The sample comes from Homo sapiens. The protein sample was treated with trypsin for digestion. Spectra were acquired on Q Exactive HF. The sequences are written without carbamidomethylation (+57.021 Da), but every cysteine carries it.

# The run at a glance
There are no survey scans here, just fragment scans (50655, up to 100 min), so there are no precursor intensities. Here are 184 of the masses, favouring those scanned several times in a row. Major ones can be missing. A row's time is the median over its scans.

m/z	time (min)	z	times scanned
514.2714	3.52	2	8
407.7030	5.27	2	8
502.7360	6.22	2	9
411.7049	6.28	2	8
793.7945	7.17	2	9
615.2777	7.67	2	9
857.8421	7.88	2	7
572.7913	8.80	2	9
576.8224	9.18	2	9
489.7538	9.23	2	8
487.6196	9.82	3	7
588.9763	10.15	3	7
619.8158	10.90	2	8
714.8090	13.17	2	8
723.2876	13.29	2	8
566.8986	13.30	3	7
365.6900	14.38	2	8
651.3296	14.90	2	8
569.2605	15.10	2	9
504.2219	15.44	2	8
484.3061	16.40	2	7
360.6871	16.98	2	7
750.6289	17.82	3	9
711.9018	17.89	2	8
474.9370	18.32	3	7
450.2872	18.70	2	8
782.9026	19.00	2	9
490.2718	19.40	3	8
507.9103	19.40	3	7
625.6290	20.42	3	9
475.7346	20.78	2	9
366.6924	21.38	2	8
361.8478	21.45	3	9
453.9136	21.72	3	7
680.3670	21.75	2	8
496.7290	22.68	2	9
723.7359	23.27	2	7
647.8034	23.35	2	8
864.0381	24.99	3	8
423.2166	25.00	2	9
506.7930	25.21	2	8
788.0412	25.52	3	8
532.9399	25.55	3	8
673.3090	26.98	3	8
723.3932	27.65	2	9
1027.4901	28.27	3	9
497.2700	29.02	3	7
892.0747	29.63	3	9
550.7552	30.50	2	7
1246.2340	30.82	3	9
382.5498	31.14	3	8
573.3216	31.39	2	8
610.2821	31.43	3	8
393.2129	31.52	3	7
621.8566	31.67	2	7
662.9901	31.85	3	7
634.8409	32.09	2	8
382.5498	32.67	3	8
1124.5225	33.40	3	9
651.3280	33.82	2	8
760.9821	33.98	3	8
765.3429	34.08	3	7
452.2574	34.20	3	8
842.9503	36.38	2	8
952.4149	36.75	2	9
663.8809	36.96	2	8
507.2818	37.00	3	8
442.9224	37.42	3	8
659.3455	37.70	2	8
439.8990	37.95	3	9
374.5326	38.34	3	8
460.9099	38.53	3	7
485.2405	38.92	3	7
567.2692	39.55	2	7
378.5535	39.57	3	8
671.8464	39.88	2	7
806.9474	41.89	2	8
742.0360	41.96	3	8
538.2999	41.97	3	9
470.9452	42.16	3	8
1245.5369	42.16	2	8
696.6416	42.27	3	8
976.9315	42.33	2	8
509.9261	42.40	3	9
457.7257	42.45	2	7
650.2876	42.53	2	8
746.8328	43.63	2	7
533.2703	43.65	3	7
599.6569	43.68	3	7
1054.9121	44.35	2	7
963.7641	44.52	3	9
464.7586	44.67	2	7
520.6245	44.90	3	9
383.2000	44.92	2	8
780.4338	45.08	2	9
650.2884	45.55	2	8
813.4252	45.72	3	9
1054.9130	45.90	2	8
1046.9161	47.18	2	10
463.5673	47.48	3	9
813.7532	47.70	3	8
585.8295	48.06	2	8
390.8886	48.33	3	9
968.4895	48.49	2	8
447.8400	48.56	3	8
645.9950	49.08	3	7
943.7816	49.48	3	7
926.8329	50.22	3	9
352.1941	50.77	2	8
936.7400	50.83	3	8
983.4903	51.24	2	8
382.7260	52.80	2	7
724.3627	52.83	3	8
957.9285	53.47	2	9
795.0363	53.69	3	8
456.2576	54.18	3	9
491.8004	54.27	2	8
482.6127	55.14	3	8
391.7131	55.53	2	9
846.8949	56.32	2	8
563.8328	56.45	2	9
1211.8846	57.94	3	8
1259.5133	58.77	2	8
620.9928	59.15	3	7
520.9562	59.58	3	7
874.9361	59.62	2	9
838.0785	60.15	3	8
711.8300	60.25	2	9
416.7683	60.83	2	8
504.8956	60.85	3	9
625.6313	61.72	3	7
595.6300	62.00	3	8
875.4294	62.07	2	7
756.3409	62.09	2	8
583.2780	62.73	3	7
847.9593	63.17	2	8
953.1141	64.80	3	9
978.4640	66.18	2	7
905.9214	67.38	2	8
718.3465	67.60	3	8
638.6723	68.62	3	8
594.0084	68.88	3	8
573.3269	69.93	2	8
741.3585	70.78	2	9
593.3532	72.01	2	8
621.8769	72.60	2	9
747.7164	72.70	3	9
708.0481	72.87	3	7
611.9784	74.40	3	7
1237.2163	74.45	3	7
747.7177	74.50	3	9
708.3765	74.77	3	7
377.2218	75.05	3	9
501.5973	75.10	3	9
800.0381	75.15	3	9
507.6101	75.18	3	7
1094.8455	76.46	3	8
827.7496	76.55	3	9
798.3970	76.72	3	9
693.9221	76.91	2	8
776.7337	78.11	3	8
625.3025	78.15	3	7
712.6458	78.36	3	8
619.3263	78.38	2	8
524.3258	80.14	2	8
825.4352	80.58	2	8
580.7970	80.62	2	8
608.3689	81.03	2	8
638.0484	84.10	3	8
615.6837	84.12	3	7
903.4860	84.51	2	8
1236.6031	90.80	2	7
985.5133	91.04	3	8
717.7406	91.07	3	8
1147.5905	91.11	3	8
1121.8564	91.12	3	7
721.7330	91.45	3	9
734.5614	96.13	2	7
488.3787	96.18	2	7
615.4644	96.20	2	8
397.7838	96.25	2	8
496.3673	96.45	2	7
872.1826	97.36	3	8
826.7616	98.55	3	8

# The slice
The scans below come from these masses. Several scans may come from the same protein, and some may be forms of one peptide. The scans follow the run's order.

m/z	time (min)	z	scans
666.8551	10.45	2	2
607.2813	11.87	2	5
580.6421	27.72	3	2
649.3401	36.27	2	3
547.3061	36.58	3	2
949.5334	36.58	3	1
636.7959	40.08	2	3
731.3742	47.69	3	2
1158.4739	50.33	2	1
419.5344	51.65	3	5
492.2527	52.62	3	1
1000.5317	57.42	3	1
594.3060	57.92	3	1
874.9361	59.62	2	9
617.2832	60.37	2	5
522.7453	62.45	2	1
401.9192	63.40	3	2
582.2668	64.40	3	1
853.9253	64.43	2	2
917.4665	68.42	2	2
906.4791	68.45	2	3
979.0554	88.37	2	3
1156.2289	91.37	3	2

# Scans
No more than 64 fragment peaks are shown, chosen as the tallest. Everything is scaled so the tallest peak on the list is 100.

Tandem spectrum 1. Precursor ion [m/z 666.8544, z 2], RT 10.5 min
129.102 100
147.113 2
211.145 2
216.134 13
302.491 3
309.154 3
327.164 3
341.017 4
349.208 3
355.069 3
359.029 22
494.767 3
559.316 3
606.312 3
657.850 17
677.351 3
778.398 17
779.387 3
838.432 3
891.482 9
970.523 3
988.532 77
Possible sequences:
1. ESKPLTAQ(+0.98)QTTK, 75%
2. ESKPLTAQQ(+0.98)TTK, 25%
Too few site-determining ions to place the modification firmly.
Protein: Fibronectin (FN1, P02751)
Assigned peaks (best match): {"129.102": "y1-H2O", "988.532": "y9", "657.850": "prec-H2O^2", "778.398": "y7", "216.134": "int. SK", "891.482": "y8", "970.523": "y9-H2O", "327.164": "b3-H2O", "349.208": "y3", "677.351": "y6", "838.432": "b8-H2O", "606.312": "y5", "494.767": "y9^2", "147.113": "y1", "211.145": "int. PL"}

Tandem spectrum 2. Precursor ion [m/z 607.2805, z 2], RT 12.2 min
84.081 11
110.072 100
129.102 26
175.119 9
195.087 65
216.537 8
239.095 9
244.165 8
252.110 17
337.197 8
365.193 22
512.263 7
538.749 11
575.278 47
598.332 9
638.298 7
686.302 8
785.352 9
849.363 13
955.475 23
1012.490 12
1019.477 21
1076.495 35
Possible sequences:
1. HGGLYHENMR, 85%
2. HGGLFHENM(+15.99)R, 5%
Protein: Complement factor H (CFH, P08603)
Assigned peaks (best match): {"110.072": "immonium H", "195.087": "b2", "1076.495": "y9", "365.193": "b4", "1019.477": "y8", "252.110": "b3", "849.363": "y6", "538.749": "y9^2", "175.119": "y1", "686.302": "y5", "337.197": "a4"}

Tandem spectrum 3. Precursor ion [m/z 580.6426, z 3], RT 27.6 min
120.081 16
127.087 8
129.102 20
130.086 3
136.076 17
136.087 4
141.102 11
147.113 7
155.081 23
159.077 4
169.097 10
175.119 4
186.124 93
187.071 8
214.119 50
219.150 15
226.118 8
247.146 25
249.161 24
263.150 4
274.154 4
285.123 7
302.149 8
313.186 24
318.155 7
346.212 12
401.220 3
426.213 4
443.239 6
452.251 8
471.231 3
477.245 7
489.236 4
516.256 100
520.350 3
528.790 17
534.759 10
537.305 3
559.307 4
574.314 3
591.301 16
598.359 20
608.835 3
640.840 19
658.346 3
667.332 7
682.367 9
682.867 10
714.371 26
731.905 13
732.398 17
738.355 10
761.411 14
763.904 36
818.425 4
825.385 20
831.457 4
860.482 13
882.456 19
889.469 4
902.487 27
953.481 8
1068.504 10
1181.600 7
Possible sequences:
1. NVVFVIDKSGSM(+15.99)SGRK, 99%
Protein: Inter-alpha-trypsin inhibitor heavy chain H4 (ITIH4, Q14624)
Assigned peaks: {"186.124": "a2", "214.119": "b2", "763.904": "y14^2", "714.371": "y13^2", "313.186": "b3", "129.102": "y1-H2O", "825.385": "y8", "640.840": "y12^2", "591.301": "y11^2", "120.081": "immonium F", "731.905": "y14-CH4SO^2", "346.212": "int. VVF", "682.867": "y13-CH4SO^2 isotope", "1068.504": "y10", "738.355": "y7", "534.759": "y10^2", "682.367": "y13-CH4SO^2", "953.481": "y9", "1181.600": "y11", "147.113": "y1", "477.245": "y9^2", "559.307": "prec-CH4SO^3", "608.835": "y12-CH4SO^2", "130.086": "y1-NH3"}

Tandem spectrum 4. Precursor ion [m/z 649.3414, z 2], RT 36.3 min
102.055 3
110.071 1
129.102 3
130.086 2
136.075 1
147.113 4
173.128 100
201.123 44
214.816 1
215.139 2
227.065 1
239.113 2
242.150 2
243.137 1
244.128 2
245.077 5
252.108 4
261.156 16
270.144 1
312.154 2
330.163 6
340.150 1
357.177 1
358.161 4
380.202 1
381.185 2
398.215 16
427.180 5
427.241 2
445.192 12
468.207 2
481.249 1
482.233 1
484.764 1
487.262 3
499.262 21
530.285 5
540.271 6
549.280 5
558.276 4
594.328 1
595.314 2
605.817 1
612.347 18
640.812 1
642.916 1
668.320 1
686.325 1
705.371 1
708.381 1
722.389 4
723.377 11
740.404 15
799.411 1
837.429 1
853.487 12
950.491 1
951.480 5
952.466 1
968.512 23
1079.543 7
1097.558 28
Possible sequences:
1. SLEDLQLTHNK, 99%
Protein: Lumican (LUM, P51884)
Assigned peaks: {"173.128": "a2", "201.123": "b2", "1097.558": "y9", "968.512": "y8", "499.262": "y4", "612.347": "y5", "398.215": "y3", "261.156": "y2", "740.404": "y6", "445.192": "b4", "853.487": "y7", "723.377": "y6-NH3", "1079.543": "y9-H2O", "330.163": "b3", "540.271": "b5-H2O", "245.077": "int. ED", "951.480": "y8-NH3", "549.280": "y9^2", "427.180": "b4-H2O", "722.389": "y6-H2O", "147.113": "y1", "252.108": "int. HN", "558.276": "b5", "358.161": "int. LED", "102.055": "immonium E", "129.102": "y1-H2O", "312.154": "b3-H2O", "242.150": "int. LQ", "381.185": "y3-NH3", "239.113": "int. TH", "244.128": "y2-NH3", "427.241": "y7^2", "595.314": "y5-NH3", "130.086": "y1-NH3", "215.139": "int. LT", "484.764": "y8^2", "340.150": "int. LED-H2O", "481.249": "y4-H2O", "799.411": "b7", "380.202": "y3-H2O", "227.065": "int. ED-H2O", "950.491": "y8-H2O", "605.817": "y10^2", "482.233": "y4-NH3", "594.328": "y5-H2O", "686.325": "b6", "110.071": "immonium H", "357.177": "int. DLQ", "668.320": "b6-H2O"}

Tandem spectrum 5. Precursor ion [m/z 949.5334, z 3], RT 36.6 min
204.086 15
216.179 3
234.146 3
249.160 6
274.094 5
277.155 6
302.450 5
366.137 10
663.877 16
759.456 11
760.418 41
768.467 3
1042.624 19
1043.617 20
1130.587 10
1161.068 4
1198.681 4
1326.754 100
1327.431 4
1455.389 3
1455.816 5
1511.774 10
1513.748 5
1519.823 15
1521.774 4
Possible sequences: no peptide assigned

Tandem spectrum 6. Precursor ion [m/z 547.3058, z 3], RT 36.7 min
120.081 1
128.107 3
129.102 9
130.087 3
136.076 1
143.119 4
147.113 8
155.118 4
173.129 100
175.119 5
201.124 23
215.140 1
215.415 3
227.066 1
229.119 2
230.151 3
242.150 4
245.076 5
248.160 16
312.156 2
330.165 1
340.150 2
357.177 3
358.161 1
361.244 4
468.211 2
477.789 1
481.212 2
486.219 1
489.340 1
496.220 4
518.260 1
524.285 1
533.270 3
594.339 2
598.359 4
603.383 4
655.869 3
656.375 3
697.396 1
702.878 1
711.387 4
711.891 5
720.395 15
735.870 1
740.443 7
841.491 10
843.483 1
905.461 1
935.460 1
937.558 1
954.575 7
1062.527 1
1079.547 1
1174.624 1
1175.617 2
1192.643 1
Relative to scan 4, this peptide measures about 342.23 Da heavier. Recurring here: that scan's b2, b3 and y1. Moved by the same mass, divided by the ion's charge: that scan's y2 to 603.383 (y5 here), y3 to 740.443 (y6 here), y4 to 841.491 (y7 here), y5 to 954.575 (y8 here), y7^2 to 598.359 (y10^2 here).
Possible sequences:
1. SLEDLQLTHNKITK, 99%
Protein: Lumican (LUM, P51884)
Assigned peaks: {"173.129": "a2", "201.124": "b2", "248.160": "y2", "720.395": "y12^2", "841.491": "y7", "129.102": "y1-H2O", "147.113": "y1", "954.575": "y8", "740.443": "y6", "245.076": "int. ED", "711.891": "y12-NH3^2", "711.387": "y12-H2O^2", "598.359": "y10^2", "361.244": "y3", "242.150": "int. LQ", "603.383": "y5", "357.177": "int. DLQ", "130.087": "y1-NH3", "656.375": "y11^2 isotope", "230.151": "y2-H2O", "655.869": "y11^2", "229.119": "int. DL", "340.150": "int. LED-H2O", "312.156": "b3-H2O", "358.161": "int. LED", "330.165": "b3", "486.219": "int. EDLQ", "215.140": "int. LT", "477.789": "y8^2", "227.066": "int. ED-H2O", "489.340": "y4"}

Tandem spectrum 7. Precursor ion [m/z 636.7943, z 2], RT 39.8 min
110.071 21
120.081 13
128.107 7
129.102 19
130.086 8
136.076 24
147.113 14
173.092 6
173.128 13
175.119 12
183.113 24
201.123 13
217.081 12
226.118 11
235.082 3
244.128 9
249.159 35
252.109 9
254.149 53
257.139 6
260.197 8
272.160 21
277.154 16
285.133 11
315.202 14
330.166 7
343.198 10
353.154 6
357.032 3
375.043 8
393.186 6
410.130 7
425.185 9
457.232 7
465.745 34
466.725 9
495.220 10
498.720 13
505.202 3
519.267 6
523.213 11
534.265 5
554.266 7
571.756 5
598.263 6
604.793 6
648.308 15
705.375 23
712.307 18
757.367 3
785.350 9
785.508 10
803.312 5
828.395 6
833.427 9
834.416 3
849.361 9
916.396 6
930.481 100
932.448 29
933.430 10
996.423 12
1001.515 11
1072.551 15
Possible sequences:
1. YIFHNFM(+15.99)ER, 99%
Protein: Inter-alpha-trypsin inhibitor heavy chain H4 (ITIH4, Q14624)
Assigned peaks: {"249.159": "a2", "136.076": "immonium Y", "110.071": "immonium H", "712.307": "y5", "277.154": "b2", "648.308": "y5-CH4SO", "120.081": "immonium F", "498.720": "y7^2", "996.423": "y7", "175.119": "y1", "849.361": "y6", "425.185": "y6^2", "604.793": "prec-CH4SO^2", "598.263": "y4", "393.186": "y6-CH4SO^2", "534.265": "y4-CH4SO"}

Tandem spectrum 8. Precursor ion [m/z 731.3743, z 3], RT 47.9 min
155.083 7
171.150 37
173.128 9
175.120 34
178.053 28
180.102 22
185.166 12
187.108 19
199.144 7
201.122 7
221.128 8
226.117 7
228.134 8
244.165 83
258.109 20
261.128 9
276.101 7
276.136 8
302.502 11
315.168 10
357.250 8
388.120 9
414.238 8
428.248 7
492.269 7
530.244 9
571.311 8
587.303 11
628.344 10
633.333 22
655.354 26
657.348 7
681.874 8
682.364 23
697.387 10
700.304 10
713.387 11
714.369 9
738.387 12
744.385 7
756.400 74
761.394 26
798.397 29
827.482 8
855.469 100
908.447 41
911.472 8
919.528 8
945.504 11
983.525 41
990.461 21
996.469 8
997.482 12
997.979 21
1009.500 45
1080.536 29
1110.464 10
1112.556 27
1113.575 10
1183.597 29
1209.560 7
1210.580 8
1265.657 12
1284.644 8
Possible sequences:
1. VVNRAN(+0.98)TVQEATFQM(+15.99)ELPK, 60%
2. VVN(+0.98)RANTVQEATFQM(+15.99)ELPK, 40%
Too few site-determining ions to place the modification firmly.
Protein: Inter-alpha-trypsin inhibitor heavy chain H4 (ITIH4, Q14624)
Assigned peaks (best match): {"855.469": "b8", "244.165": "y2", "756.400": "b7", "1009.500": "y8", "908.447": "y7", "983.525": "b9", "171.150": "a2", "1080.536": "y9", "1183.597": "b11", "1112.556": "b10", "655.354": "b6", "761.394": "y6", "633.333": "y5", "997.979": "y17^2 isotope", "258.109": "int. QE", "738.387": "b7-H2O", "997.482": "y17^2", "945.504": "y8-CH4SO", "697.387": "y6-CH4SO", "173.128": "int. TV-CO", "228.134": "int. VQ", "276.136": "int. FQ", "1284.644": "b12", "357.250": "y3", "1209.560": "y10", "276.101": "int. QM(+15.99)", "199.144": "b2", "201.122": "int. TV", "492.269": "b9^2"}

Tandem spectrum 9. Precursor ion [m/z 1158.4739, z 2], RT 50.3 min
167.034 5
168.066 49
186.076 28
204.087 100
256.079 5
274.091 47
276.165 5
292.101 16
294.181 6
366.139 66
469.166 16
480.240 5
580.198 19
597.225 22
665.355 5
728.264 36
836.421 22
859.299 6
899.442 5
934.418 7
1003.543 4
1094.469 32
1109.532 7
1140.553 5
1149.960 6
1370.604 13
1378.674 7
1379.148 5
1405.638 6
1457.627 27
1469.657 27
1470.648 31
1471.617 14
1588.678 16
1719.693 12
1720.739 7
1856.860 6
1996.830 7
Possible sequences:
1. (-17.03)-QGENGQMMSCTCLGNGKGEFK, 99%
Protein: Fibronectin (FN1, P02751)
Assigned peaks: {"728.264": "b7", "1457.627": "y13", "836.421": "y8", "597.225": "b6", "580.198": "b6-NH3", "1588.678": "y14", "469.166": "b5", "1370.604": "y12", "1719.693": "y15", "1109.532": "y10", "294.181": "y2", "859.299": "b8", "1149.960": "prec-NH3^2", "665.355": "y6", "480.240": "y4"}

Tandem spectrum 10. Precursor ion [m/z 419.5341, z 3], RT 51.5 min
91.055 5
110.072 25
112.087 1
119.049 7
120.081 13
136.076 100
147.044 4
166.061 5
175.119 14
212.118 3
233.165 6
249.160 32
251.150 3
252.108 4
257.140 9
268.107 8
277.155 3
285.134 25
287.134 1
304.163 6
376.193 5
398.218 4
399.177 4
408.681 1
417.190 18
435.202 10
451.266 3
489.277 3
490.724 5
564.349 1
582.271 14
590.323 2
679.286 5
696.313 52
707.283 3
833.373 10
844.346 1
Relative to scan 7, the neutral mass is about 15.99 Da lighter. Recurring here: that scan's b2 and y1. Shifted by that mass, divided by the ion's charge: scan 7's y4 to 582.271, y5 to 696.313, y6 to 833.373, y6^2 to 417.190, y7^2 to 490.724.
Possible sequences:
1. YIFHNFMER, 99%
Protein: Inter-alpha-trypsin inhibitor heavy chain H4 (ITIH4, Q14624)
Assigned peaks: {"136.076": "immonium Y", "696.313": "y5", "249.160": "a2", "110.072": "immonium H", "285.134": "int. FH", "417.190": "y6^2", "175.119": "y1", "582.271": "y4", "120.081": "immonium F", "435.202": "y3", "833.373": "y6", "257.140": "int. FH-CO", "304.163": "y2", "679.286": "y5-NH3", "490.724": "y7^2", "252.108": "int. HN", "398.218": "int. IFH", "399.177": "int. FHN", "277.155": "b2", "287.134": "y2-NH3", "408.681": "y6-NH3^2", "112.087": "immonium R-NH3"}
Another precursor seems to contribute: HLSLLTTLSNR (3+), giving b2 251.150, y3 376.193, b4 451.266, y4 489.277, b5 564.349, y5 590.323

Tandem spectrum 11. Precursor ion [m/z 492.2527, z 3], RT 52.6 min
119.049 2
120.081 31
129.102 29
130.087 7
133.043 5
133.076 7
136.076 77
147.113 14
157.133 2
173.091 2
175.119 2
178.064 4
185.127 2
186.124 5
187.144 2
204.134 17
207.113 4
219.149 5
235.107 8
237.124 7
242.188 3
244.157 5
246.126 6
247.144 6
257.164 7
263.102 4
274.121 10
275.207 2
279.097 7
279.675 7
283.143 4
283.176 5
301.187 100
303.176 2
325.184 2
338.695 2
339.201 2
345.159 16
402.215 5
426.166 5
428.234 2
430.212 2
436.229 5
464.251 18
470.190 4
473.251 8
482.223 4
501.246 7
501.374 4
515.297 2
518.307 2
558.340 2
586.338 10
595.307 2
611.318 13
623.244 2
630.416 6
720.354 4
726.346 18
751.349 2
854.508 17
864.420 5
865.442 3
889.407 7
Possible sequences:
1. LKCLAYDFYPGK, 99%
Protein: Zinc-alpha-2-glycoprotein (AZGP1, P25311)
Assigned peaks: {"301.187": "y3", "136.076": "immonium Y", "120.081": "immonium F", "129.102": "y1-H2O", "464.251": "y4", "726.346": "y6", "204.134": "y2", "345.159": "int. CLA", "147.113": "y1", "611.318": "y5", "586.338": "b5", "274.121": "int. CL", "235.107": "int. AY", "473.251": "int. KCLA", "279.097": "int. YD", "130.087": "y1-NH3", "889.407": "y7", "246.126": "int. CL-CO", "186.124": "y2-H2O", "864.420": "b7", "283.176": "y3-H2O", "402.215": "b3", "426.166": "int. YDF", "133.043": "immonium C(cam)", "263.102": "int. DF", "207.113": "int. AY-CO", "242.188": "b2", "515.297": "b4", "185.127": "int. LA", "157.133": "int. LA-CO", "558.340": "a5"}

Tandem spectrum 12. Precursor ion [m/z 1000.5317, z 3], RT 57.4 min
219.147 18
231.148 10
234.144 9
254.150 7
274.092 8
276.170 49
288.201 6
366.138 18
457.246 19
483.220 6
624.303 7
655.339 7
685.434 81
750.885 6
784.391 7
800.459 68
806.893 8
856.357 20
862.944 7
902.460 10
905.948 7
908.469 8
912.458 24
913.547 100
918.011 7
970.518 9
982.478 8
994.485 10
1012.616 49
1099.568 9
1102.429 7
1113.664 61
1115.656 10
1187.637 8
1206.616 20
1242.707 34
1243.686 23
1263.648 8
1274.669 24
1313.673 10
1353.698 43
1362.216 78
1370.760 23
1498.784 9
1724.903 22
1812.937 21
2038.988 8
Possible sequences:
1. FKPTLSQQ(+0.98)QKSPEQQETVLDGNLIIR isolated at M+1, 90%
Protein: Inter-alpha-trypsin inhibitor heavy chain H4 (ITIH4, Q14624)
Assigned peaks: {"913.547": "y8", "685.434": "y6", "1362.216": "y24^2", "800.459": "y7", "1113.664": "y10", "276.170": "b2", "1012.616": "y9", "1353.698": "b12-H2O", "1242.707": "y11", "1274.669": "b11", "1370.760": "y12", "1724.903": "y15", "1206.616": "y21^2", "457.246": "b4-NH3", "1313.673": "y23^2", "970.518": "y17^2", "908.469": "y24^3", "1187.637": "b10", "750.885": "b13^2", "288.201": "y2", "483.220": "int. PEQQ"}

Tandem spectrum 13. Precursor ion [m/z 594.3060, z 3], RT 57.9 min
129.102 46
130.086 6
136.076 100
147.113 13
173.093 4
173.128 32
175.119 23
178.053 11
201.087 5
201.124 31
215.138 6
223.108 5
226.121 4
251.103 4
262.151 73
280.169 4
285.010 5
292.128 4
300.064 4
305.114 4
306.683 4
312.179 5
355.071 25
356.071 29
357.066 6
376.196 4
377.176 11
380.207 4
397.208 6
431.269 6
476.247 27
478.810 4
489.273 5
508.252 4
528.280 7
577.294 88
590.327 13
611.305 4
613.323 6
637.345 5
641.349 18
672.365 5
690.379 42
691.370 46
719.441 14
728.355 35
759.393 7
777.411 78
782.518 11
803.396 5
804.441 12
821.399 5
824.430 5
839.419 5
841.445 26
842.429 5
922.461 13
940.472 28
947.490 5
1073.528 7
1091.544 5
Possible sequences:
1. AEKNGIDIYSLTVDSR, 99%
Protein: Inter-alpha-trypsin inhibitor heavy chain H4 (ITIH4, Q14624)
Assigned peaks: {"136.076": "immonium Y", "577.294": "y5", "777.411": "y7", "262.151": "y2", "690.379": "y6", "728.355": "b7", "173.128": "int. SL-CO", "201.124": "int. SL", "940.472": "y8", "476.247": "y4", "841.445": "b8", "175.119": "y1", "922.461": "y8-H2O", "377.176": "y3", "759.393": "y7-H2O", "1073.528": "b10-H2O", "215.138": "int. LT", "672.365": "y6-H2O", "201.087": "b2", "223.108": "int. YS-CO", "1091.544": "b10", "173.093": "a2", "251.103": "int. YS", "380.207": "y7-H2O^2"}

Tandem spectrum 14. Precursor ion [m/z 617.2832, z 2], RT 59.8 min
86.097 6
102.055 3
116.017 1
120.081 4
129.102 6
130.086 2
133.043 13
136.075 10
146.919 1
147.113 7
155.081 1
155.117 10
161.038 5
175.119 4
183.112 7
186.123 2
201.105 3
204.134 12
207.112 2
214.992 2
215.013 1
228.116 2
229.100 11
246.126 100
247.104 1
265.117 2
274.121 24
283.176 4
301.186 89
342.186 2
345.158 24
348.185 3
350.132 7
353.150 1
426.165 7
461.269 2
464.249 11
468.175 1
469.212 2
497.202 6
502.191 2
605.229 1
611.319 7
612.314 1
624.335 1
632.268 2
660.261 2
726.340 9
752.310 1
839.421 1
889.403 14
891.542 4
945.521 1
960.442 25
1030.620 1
Compared with scan 11, this peptide measures about 241.18 Da lighter. Shared peaks include scan 11's y1, y2, y3, y4, y5, y6 and y7. Moved by the same mass: that scan's b4 to 274.121 (b2 here), b5 to 345.158 (b3 here).
Possible sequences:
1. CLAYDFYPGK, 99%
Protein: Zinc-alpha-2-glycoprotein (AZGP1, P25311)
Assigned peaks: {"246.126": "a2", "301.186": "y3", "960.442": "y8", "274.121": "b2", "345.158": "b3", "889.403": "y7", "133.043": "a1", "204.134": "y2", "464.249": "y4", "136.075": "immonium Y", "726.340": "y6", "426.165": "int. YDF", "611.319": "y5", "350.132": "int. AYD", "147.113": "y1", "497.202": "int. AYDF", "129.102": "y1-H2O", "86.097": "immonium L/I", "120.081": "immonium F", "283.176": "y3-H2O", "130.086": "y1-NH3", "186.123": "y2-H2O", "752.310": "b6-H2O", "155.081": "int. PG"}

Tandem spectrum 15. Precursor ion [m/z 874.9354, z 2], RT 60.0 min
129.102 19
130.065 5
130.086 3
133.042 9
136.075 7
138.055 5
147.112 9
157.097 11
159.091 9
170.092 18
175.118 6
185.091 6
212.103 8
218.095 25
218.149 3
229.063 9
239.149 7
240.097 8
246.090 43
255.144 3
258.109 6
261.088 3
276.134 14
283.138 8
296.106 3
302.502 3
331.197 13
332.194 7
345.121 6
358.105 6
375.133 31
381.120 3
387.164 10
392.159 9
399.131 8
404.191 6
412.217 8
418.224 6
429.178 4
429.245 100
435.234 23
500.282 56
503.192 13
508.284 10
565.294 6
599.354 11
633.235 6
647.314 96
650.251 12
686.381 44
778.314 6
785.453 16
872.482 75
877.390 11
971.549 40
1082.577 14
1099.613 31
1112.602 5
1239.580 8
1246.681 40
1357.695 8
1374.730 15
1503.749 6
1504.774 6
Possible sequences:
1. NMEQFQVSVSVAPNAK, 99%
Protein: Inter-alpha-trypsin inhibitor heavy chain H4 (ITIH4, Q14624)
Assigned peaks: {"429.245": "y4", "872.482": "y9", "500.282": "y5", "686.381": "y7", "246.090": "b2", "971.549": "y10", "1246.681": "y12", "1099.613": "y11", "375.133": "b3", "218.095": "a2", "129.102": "y1-H2O", "785.453": "y8", "1374.730": "y13", "1082.577": "y11-NH3", "276.134": "int. QF", "503.192": "b4", "650.251": "b5", "877.390": "b7", "599.354": "y6", "229.063": "b2-NH3", "147.112": "y1", "412.217": "y4-NH3", "240.097": "int. EQ-H2O", "283.138": "int. APN", "1357.695": "y13-NH3", "212.103": "int. PN", "332.194": "y3", "778.314": "b6", "404.191": "int. QFQ", "633.235": "b5-NH3", "358.105": "b3-NH3", "258.109": "int. EQ", "130.086": "y1-NH3", "261.088": "int. ME", "218.149": "y2"}

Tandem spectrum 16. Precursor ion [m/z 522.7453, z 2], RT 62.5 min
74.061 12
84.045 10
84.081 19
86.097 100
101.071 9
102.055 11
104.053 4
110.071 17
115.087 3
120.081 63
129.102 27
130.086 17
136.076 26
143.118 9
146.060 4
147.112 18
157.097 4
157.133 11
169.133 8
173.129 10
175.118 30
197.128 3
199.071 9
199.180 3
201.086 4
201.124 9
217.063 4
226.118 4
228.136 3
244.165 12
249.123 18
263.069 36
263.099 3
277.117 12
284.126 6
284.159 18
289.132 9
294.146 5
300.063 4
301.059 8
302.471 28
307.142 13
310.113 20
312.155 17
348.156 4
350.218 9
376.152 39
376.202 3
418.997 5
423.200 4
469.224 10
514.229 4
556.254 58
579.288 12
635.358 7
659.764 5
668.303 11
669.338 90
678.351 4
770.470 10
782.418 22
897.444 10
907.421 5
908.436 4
Possible sequences:
1. M(+15.99)DILSYMR, 99%
Protein: Glutathione peroxidase 3 (GPX3, P22352)
Assigned peaks: {"86.097": "immonium L/I", "669.338": "y5", "556.254": "y4", "376.152": "b3", "263.069": "b2", "175.118": "y1", "136.076": "immonium Y", "782.418": "y6", "312.155": "b3-CH4SO", "469.224": "y3", "173.129": "int. LS-CO", "897.444": "y7", "289.132": "y2-NH3", "199.071": "b2-CH4SO", "201.124": "int. LS", "514.229": "prec-NH3^2", "348.156": "a3", "104.053": "immonium M"}

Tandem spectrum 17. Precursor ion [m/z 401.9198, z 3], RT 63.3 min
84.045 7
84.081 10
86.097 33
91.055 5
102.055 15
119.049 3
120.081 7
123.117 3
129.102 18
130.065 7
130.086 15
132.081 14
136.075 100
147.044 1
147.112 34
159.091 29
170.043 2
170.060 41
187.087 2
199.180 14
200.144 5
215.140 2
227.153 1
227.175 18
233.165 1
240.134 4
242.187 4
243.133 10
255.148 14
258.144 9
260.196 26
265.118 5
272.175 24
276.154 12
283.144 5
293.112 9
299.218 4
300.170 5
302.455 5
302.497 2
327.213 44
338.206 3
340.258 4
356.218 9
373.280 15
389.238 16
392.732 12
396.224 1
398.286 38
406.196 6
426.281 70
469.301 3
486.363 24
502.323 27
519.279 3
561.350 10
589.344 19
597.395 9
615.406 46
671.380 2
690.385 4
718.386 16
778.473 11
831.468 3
Possible sequences:
1. RLGVYELLLK, 99%
Protein: Inter-alpha-trypsin inhibitor heavy chain H4 (ITIH4, Q14624)
Assigned peaks: {"136.075": "immonium Y", "426.281": "b4", "615.406": "y5", "327.213": "b3", "398.286": "a4", "147.112": "y1", "86.097": "immonium L/I", "260.196": "y2", "486.363": "y4", "589.344": "b5", "129.102": "y1-H2O", "227.175": "int. LL", "718.386": "b6", "102.055": "immonium E", "373.280": "y3", "130.086": "y1-NH3", "199.180": "int. LL-CO", "778.473": "y6", "561.350": "a5", "243.133": "int. EL", "84.081": "immonium K-NH3", "356.218": "int. ELL", "597.395": "y5-H2O", "293.112": "int. YE", "84.045": "immonium E-H2O", "406.196": "int. YEL", "265.118": "int. YE-CO", "242.187": "y2-H2O", "340.258": "int. LLL", "299.218": "a3", "338.206": "int. ELL-H2O", "519.279": "int. YELL", "469.301": "int. ELLL", "831.468": "b7", "215.140": "int. EL-CO"}

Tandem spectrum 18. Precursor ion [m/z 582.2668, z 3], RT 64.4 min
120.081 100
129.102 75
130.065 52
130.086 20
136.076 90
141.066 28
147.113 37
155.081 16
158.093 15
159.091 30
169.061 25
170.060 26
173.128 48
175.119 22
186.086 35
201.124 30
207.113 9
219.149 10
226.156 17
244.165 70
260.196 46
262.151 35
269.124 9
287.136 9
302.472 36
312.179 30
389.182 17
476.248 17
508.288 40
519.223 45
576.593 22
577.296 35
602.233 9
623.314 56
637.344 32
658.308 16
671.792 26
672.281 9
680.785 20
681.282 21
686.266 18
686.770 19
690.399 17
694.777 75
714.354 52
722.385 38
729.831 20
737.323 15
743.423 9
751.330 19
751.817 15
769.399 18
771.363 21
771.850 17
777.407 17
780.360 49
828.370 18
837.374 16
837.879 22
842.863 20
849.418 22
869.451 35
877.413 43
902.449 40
Possible sequences:
1. ANTVQEATFQMELPK with a calcium ion in place of two protons (+37.947 Da) (unlocalised), 40%
2. another sequence or form, 60%
Protein: Inter-alpha-trypsin inhibitor heavy chain H4 (ITIH4, Q14624), if the peptide is right
Assigned peaks: {"120.081": "immonium F", "129.102": "y1-H2O", "244.165": "y2", "714.354": "b7", "780.360": "y13^2", "147.113": "y1", "186.086": "b2", "671.792": "y11-NH3^2", "169.061": "b2-NH3", "837.879": "y14^2 isotope", "576.593": "prec-NH3^3", "771.363": "y13-H2O^2", "729.831": "y12^2", "130.086": "y1-NH3", "828.370": "y14-H2O^2", "771.850": "y13-NH3^2", "226.156": "y2-H2O", "837.374": "y14^2", "158.093": "a2", "269.124": "b3-H2O", "287.136": "b3"}

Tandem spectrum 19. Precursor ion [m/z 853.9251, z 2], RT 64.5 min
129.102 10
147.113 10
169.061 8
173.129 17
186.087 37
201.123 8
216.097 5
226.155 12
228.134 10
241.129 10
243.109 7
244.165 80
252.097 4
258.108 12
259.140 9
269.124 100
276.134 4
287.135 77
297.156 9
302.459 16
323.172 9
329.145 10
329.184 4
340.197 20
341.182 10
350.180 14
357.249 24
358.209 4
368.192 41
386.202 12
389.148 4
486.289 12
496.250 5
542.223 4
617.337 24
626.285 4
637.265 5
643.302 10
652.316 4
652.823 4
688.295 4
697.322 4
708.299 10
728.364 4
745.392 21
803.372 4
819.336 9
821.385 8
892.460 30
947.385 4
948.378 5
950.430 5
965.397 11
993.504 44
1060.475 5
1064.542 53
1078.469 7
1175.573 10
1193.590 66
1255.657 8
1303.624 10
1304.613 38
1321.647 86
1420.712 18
Possible sequences:
1. ANTVQEATFQMELPK, 99%
Protein: Inter-alpha-trypsin inhibitor heavy chain H4 (ITIH4, Q14624)
Assigned peaks: {"269.124": "b3-H2O", "1321.647": "y11", "244.165": "y2", "287.135": "b3", "1193.590": "y10", "1064.542": "y9", "993.504": "y8", "368.192": "b4-H2O", "1304.613": "y11-NH3", "186.087": "b2", "892.460": "y7", "617.337": "y5", "357.249": "y3", "745.392": "y6", "1420.712": "y12", "173.129": "int. TV-CO", "226.155": "y2-H2O", "258.108": "int. QE", "486.289": "y4", "386.202": "b4", "147.113": "y1", "129.102": "y1-H2O", "1303.624": "y11-H2O", "1175.573": "y10-H2O", "643.302": "b6", "329.145": "int. QEA", "228.134": "int. VQ", "259.140": "a3", "169.061": "b2-NH3", "201.123": "int. TV", "216.097": "int. NT", "496.250": "b5-H2O", "358.209": "a4", "329.184": "int. TVQ", "389.148": "int. QME", "728.364": "y6-NH3", "697.322": "b7-NH3", "652.823": "y11-H2O^2 isotope", "652.316": "y11-H2O^2", "276.134": "int. FQ"}

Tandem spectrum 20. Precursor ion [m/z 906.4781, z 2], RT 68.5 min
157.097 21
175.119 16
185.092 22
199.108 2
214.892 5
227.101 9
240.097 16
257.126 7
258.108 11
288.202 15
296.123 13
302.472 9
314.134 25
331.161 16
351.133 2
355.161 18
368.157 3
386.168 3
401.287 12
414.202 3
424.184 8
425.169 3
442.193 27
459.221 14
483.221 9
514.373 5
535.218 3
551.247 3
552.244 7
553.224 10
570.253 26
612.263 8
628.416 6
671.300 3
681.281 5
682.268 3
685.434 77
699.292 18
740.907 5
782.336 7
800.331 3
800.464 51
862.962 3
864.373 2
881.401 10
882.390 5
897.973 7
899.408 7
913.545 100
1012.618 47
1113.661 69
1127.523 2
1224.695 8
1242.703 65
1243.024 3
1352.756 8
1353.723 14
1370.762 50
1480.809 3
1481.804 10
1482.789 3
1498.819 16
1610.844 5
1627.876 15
Possible sequences:
1. SPEQQETVLDGNLIIR, 99%
Protein: Inter-alpha-trypsin inhibitor heavy chain H4 (ITIH4, Q14624)
Assigned peaks: {"913.545": "y8", "685.434": "y6", "1113.661": "y10", "1242.703": "y11", "800.464": "y7", "1370.762": "y12", "1012.618": "y9", "442.193": "b4", "570.253": "b5", "314.134": "b3", "185.092": "b2", "157.097": "a2", "699.292": "b6", "355.161": "int. PEQ", "175.119": "y1", "240.097": "int. EQ-H2O", "1498.819": "y13", "288.202": "y2", "1627.876": "y14", "296.123": "b3-H2O", "401.287": "y3", "258.108": "int. EQ", "1481.804": "y13-NH3", "881.401": "b8-H2O", "553.224": "b5-NH3", "227.101": "int. PE", "483.221": "int. PEQQ", "612.263": "int. PEQQE", "1352.756": "y12-H2O", "1224.695": "y11-H2O", "424.184": "b4-H2O", "782.336": "b7-H2O", "897.973": "prec-NH3^2", "257.126": "int. QQ", "899.408": "b8", "552.244": "b5-H2O", "628.416": "y5", "882.390": "b8-NH3", "514.373": "y4", "681.281": "b6-H2O", "1610.844": "y14-NH3", "740.907": "y13-H2O^2", "425.169": "b4-NH3", "671.300": "a6", "368.157": "int. EQQ-H2O", "862.962": "y15^2", "386.168": "int. EQQ", "1480.809": "y13-H2O", "682.268": "b6-NH3", "1127.523": "b10", "199.108": "int. PE-CO"}

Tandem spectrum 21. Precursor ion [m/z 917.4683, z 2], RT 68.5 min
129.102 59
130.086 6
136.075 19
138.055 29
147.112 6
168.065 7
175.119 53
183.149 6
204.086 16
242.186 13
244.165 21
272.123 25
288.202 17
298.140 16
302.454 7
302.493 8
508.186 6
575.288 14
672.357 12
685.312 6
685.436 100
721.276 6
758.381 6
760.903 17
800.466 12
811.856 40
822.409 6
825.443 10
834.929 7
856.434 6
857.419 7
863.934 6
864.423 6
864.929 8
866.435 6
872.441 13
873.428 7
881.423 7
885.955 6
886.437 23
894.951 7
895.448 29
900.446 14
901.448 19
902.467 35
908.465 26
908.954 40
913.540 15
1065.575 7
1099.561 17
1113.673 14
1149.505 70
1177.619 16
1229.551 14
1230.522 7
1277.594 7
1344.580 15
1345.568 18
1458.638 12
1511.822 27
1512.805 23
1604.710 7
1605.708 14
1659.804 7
Possible sequences:
1. SPEQQETVLDGNLIIR with a sodium ion in place of a proton (+21.982 Da) (unlocalised), 40%
2. another sequence or form, 60%
Protein: Inter-alpha-trypsin inhibitor heavy chain H4 (ITIH4, Q14624), if the peptide is right
Assigned peaks: {"685.436": "y6", "1149.505": "b10", "175.119": "y1", "908.954": "prec-NH3^2", "908.465": "prec-H2O^2", "288.202": "y2", "913.540": "y8", "1113.673": "y10", "800.466": "y7", "825.443": "y14^2", "1659.804": "b15", "721.276": "b6"}

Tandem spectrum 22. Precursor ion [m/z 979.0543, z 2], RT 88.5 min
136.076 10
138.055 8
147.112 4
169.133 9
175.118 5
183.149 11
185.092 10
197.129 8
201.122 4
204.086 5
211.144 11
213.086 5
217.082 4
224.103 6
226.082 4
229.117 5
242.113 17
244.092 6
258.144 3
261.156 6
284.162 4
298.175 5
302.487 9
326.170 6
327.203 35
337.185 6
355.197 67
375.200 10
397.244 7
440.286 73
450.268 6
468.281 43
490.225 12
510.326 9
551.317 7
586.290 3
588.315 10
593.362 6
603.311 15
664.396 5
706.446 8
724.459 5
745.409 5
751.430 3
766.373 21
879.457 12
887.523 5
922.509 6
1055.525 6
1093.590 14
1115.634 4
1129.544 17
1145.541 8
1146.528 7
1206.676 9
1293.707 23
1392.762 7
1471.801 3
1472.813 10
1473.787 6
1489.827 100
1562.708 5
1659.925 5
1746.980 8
Possible sequences:
1. LPSGLPVSLLTLYLDNNK, 99%
Protein: Lumican (LUM, P51884)
Assigned peaks: {"1489.827": "y13", "440.286": "a5", "355.197": "b4", "468.281": "b5", "327.203": "a4", "1293.707": "y11", "766.373": "y6", "242.113": "int. PSG", "603.311": "y5", "1093.590": "y9", "490.225": "y4", "879.457": "y7", "211.144": "b2", "183.149": "a2", "1472.813": "y13-NH3", "136.076": "immonium Y", "375.200": "y3", "185.092": "int. PS", "510.326": "int. PVSLL", "169.133": "int. PV-CO", "1206.676": "y10", "197.129": "int. PV", "1746.980": "y16", "551.317": "int. PSGLPV", "1392.762": "y12", "397.244": "int. LPVS", "261.156": "y2", "337.185": "b4-H2O", "450.268": "b5-H2O", "224.103": "int. PSG-H2O", "922.509": "y17^2", "745.409": "y13^2", "298.175": "b3", "1659.925": "y15", "229.117": "int. LD", "664.396": "b7", "201.122": "int. SL", "147.112": "y1", "284.162": "int. PVS", "1471.801": "y13-H2O", "586.290": "y5-NH3", "751.430": "b8", "258.144": "int. SGL"}

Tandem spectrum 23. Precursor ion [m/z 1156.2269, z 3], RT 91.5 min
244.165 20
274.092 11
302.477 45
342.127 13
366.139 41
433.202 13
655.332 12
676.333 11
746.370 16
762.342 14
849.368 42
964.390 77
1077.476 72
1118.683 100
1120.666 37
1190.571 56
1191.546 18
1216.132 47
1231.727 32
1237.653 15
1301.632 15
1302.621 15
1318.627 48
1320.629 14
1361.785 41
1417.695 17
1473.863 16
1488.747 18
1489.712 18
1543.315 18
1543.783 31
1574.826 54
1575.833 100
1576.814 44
Possible sequences:
1. SFAAGIQALGGTN(+0.98)INDAMLMAVQLLDSSNQEER isolated at M+1, 65%
2. SFAAGIQ(+0.98)ALGGTNINDAMLMAVQLLDSSNQEER isolated at M+1, 20%
3. another sequence or form, 15%
Protein: Inter-alpha-trypsin inhibitor heavy chain H4 (ITIH4, Q14624)
Assigned peaks (best match): {"964.390": "y8", "1077.476": "y9", "1190.571": "y10", "1318.627": "y11", "849.368": "y7", "1488.747": "y13", "1417.695": "y12", "746.370": "b8", "762.342": "y6", "433.202": "y3"}

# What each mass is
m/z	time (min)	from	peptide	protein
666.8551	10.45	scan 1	ESKPLTAQ(+0.98)QTTK (site uncertain)	FN1
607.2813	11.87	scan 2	HGGLYHENMR (modification uncertain)	CFH
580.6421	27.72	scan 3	NVVFVIDKSGSM(+15.99)SGRK	ITIH4
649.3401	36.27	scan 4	SLEDLQLTHNK	LUM
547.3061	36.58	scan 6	SLEDLQLTHNKITK	LUM
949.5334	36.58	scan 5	no label	-
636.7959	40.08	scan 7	YIFHNFM(+15.99)ER	ITIH4
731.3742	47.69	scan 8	VVNRAN(+0.98)TVQEATFQM(+15.99)ELPK (site uncertain)	ITIH4
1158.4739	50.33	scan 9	(-17.03)-QGENGQMMSCTCLGNGKGEFK	FN1
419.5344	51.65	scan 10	YIFHNFMER	ITIH4
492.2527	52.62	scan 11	LKCLAYDFYPGK	AZGP1
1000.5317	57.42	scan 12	FKPTLSQQ(+0.98)QKSPEQQETVLDGNLIIR isolated at M+1	ITIH4
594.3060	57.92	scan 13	AEKNGIDIYSLTVDSR	ITIH4
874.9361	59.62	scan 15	NMEQFQVSVSVAPNAK	ITIH4
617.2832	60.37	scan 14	CLAYDFYPGK	AZGP1
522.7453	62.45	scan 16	M(+15.99)DILSYMR	GPX3
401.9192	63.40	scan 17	RLGVYELLLK	ITIH4
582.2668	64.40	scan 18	ANTVQEATFQMELPK + a calcium ion in place of two protons (+37.947 Da) (site open) (only a guess)	ITIH4, if the peptide is right
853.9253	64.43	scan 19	ANTVQEATFQMELPK	ITIH4
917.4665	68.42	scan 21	SPEQQETVLDGNLIIR with a sodium ion in place of a proton (+21.982 Da) (unlocalised) (only a guess)	ITIH4, if the peptide is right
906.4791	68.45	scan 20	SPEQQETVLDGNLIIR	ITIH4
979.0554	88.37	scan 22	LPSGLPVSLLTLYLDNNK	LUM
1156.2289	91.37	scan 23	SFAAGIQALGGTN(+0.98)INDAMLMAVQLLDSSNQEER isolated at M+1 (uncertain)	ITIH4

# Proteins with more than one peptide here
- Scans 1 and 9: 2 peptides of Fibronectin (FN1, P02751). These scans cover residues 985-996 and 2358-2378 of its 2477 residues.
- Scans 3, 7, 8, 10, 12, 13, 15, 17, 19, 20 and 23: 10 peptides of Inter-alpha-trypsin inhibitor heavy chain H4 (ITIH4, Q14624). These scans cover residues 28-43, 57-75, 124-139, 153-162, 215-240, 274-289, 339-371 and 538-546 of its 930 residues. Scans 18 and 21 may belong here too.
- Scans 4, 6 and 22: 3 peptides of Lumican (LUM, P51884). These scans cover residues 138-151 and 199-216 of its 338 residues.
- Scans 11 and 14: 2 peptides of Zinc-alpha-2-glycoprotein (AZGP1, P25311). These scans cover residues 223-234 of its 298 residues.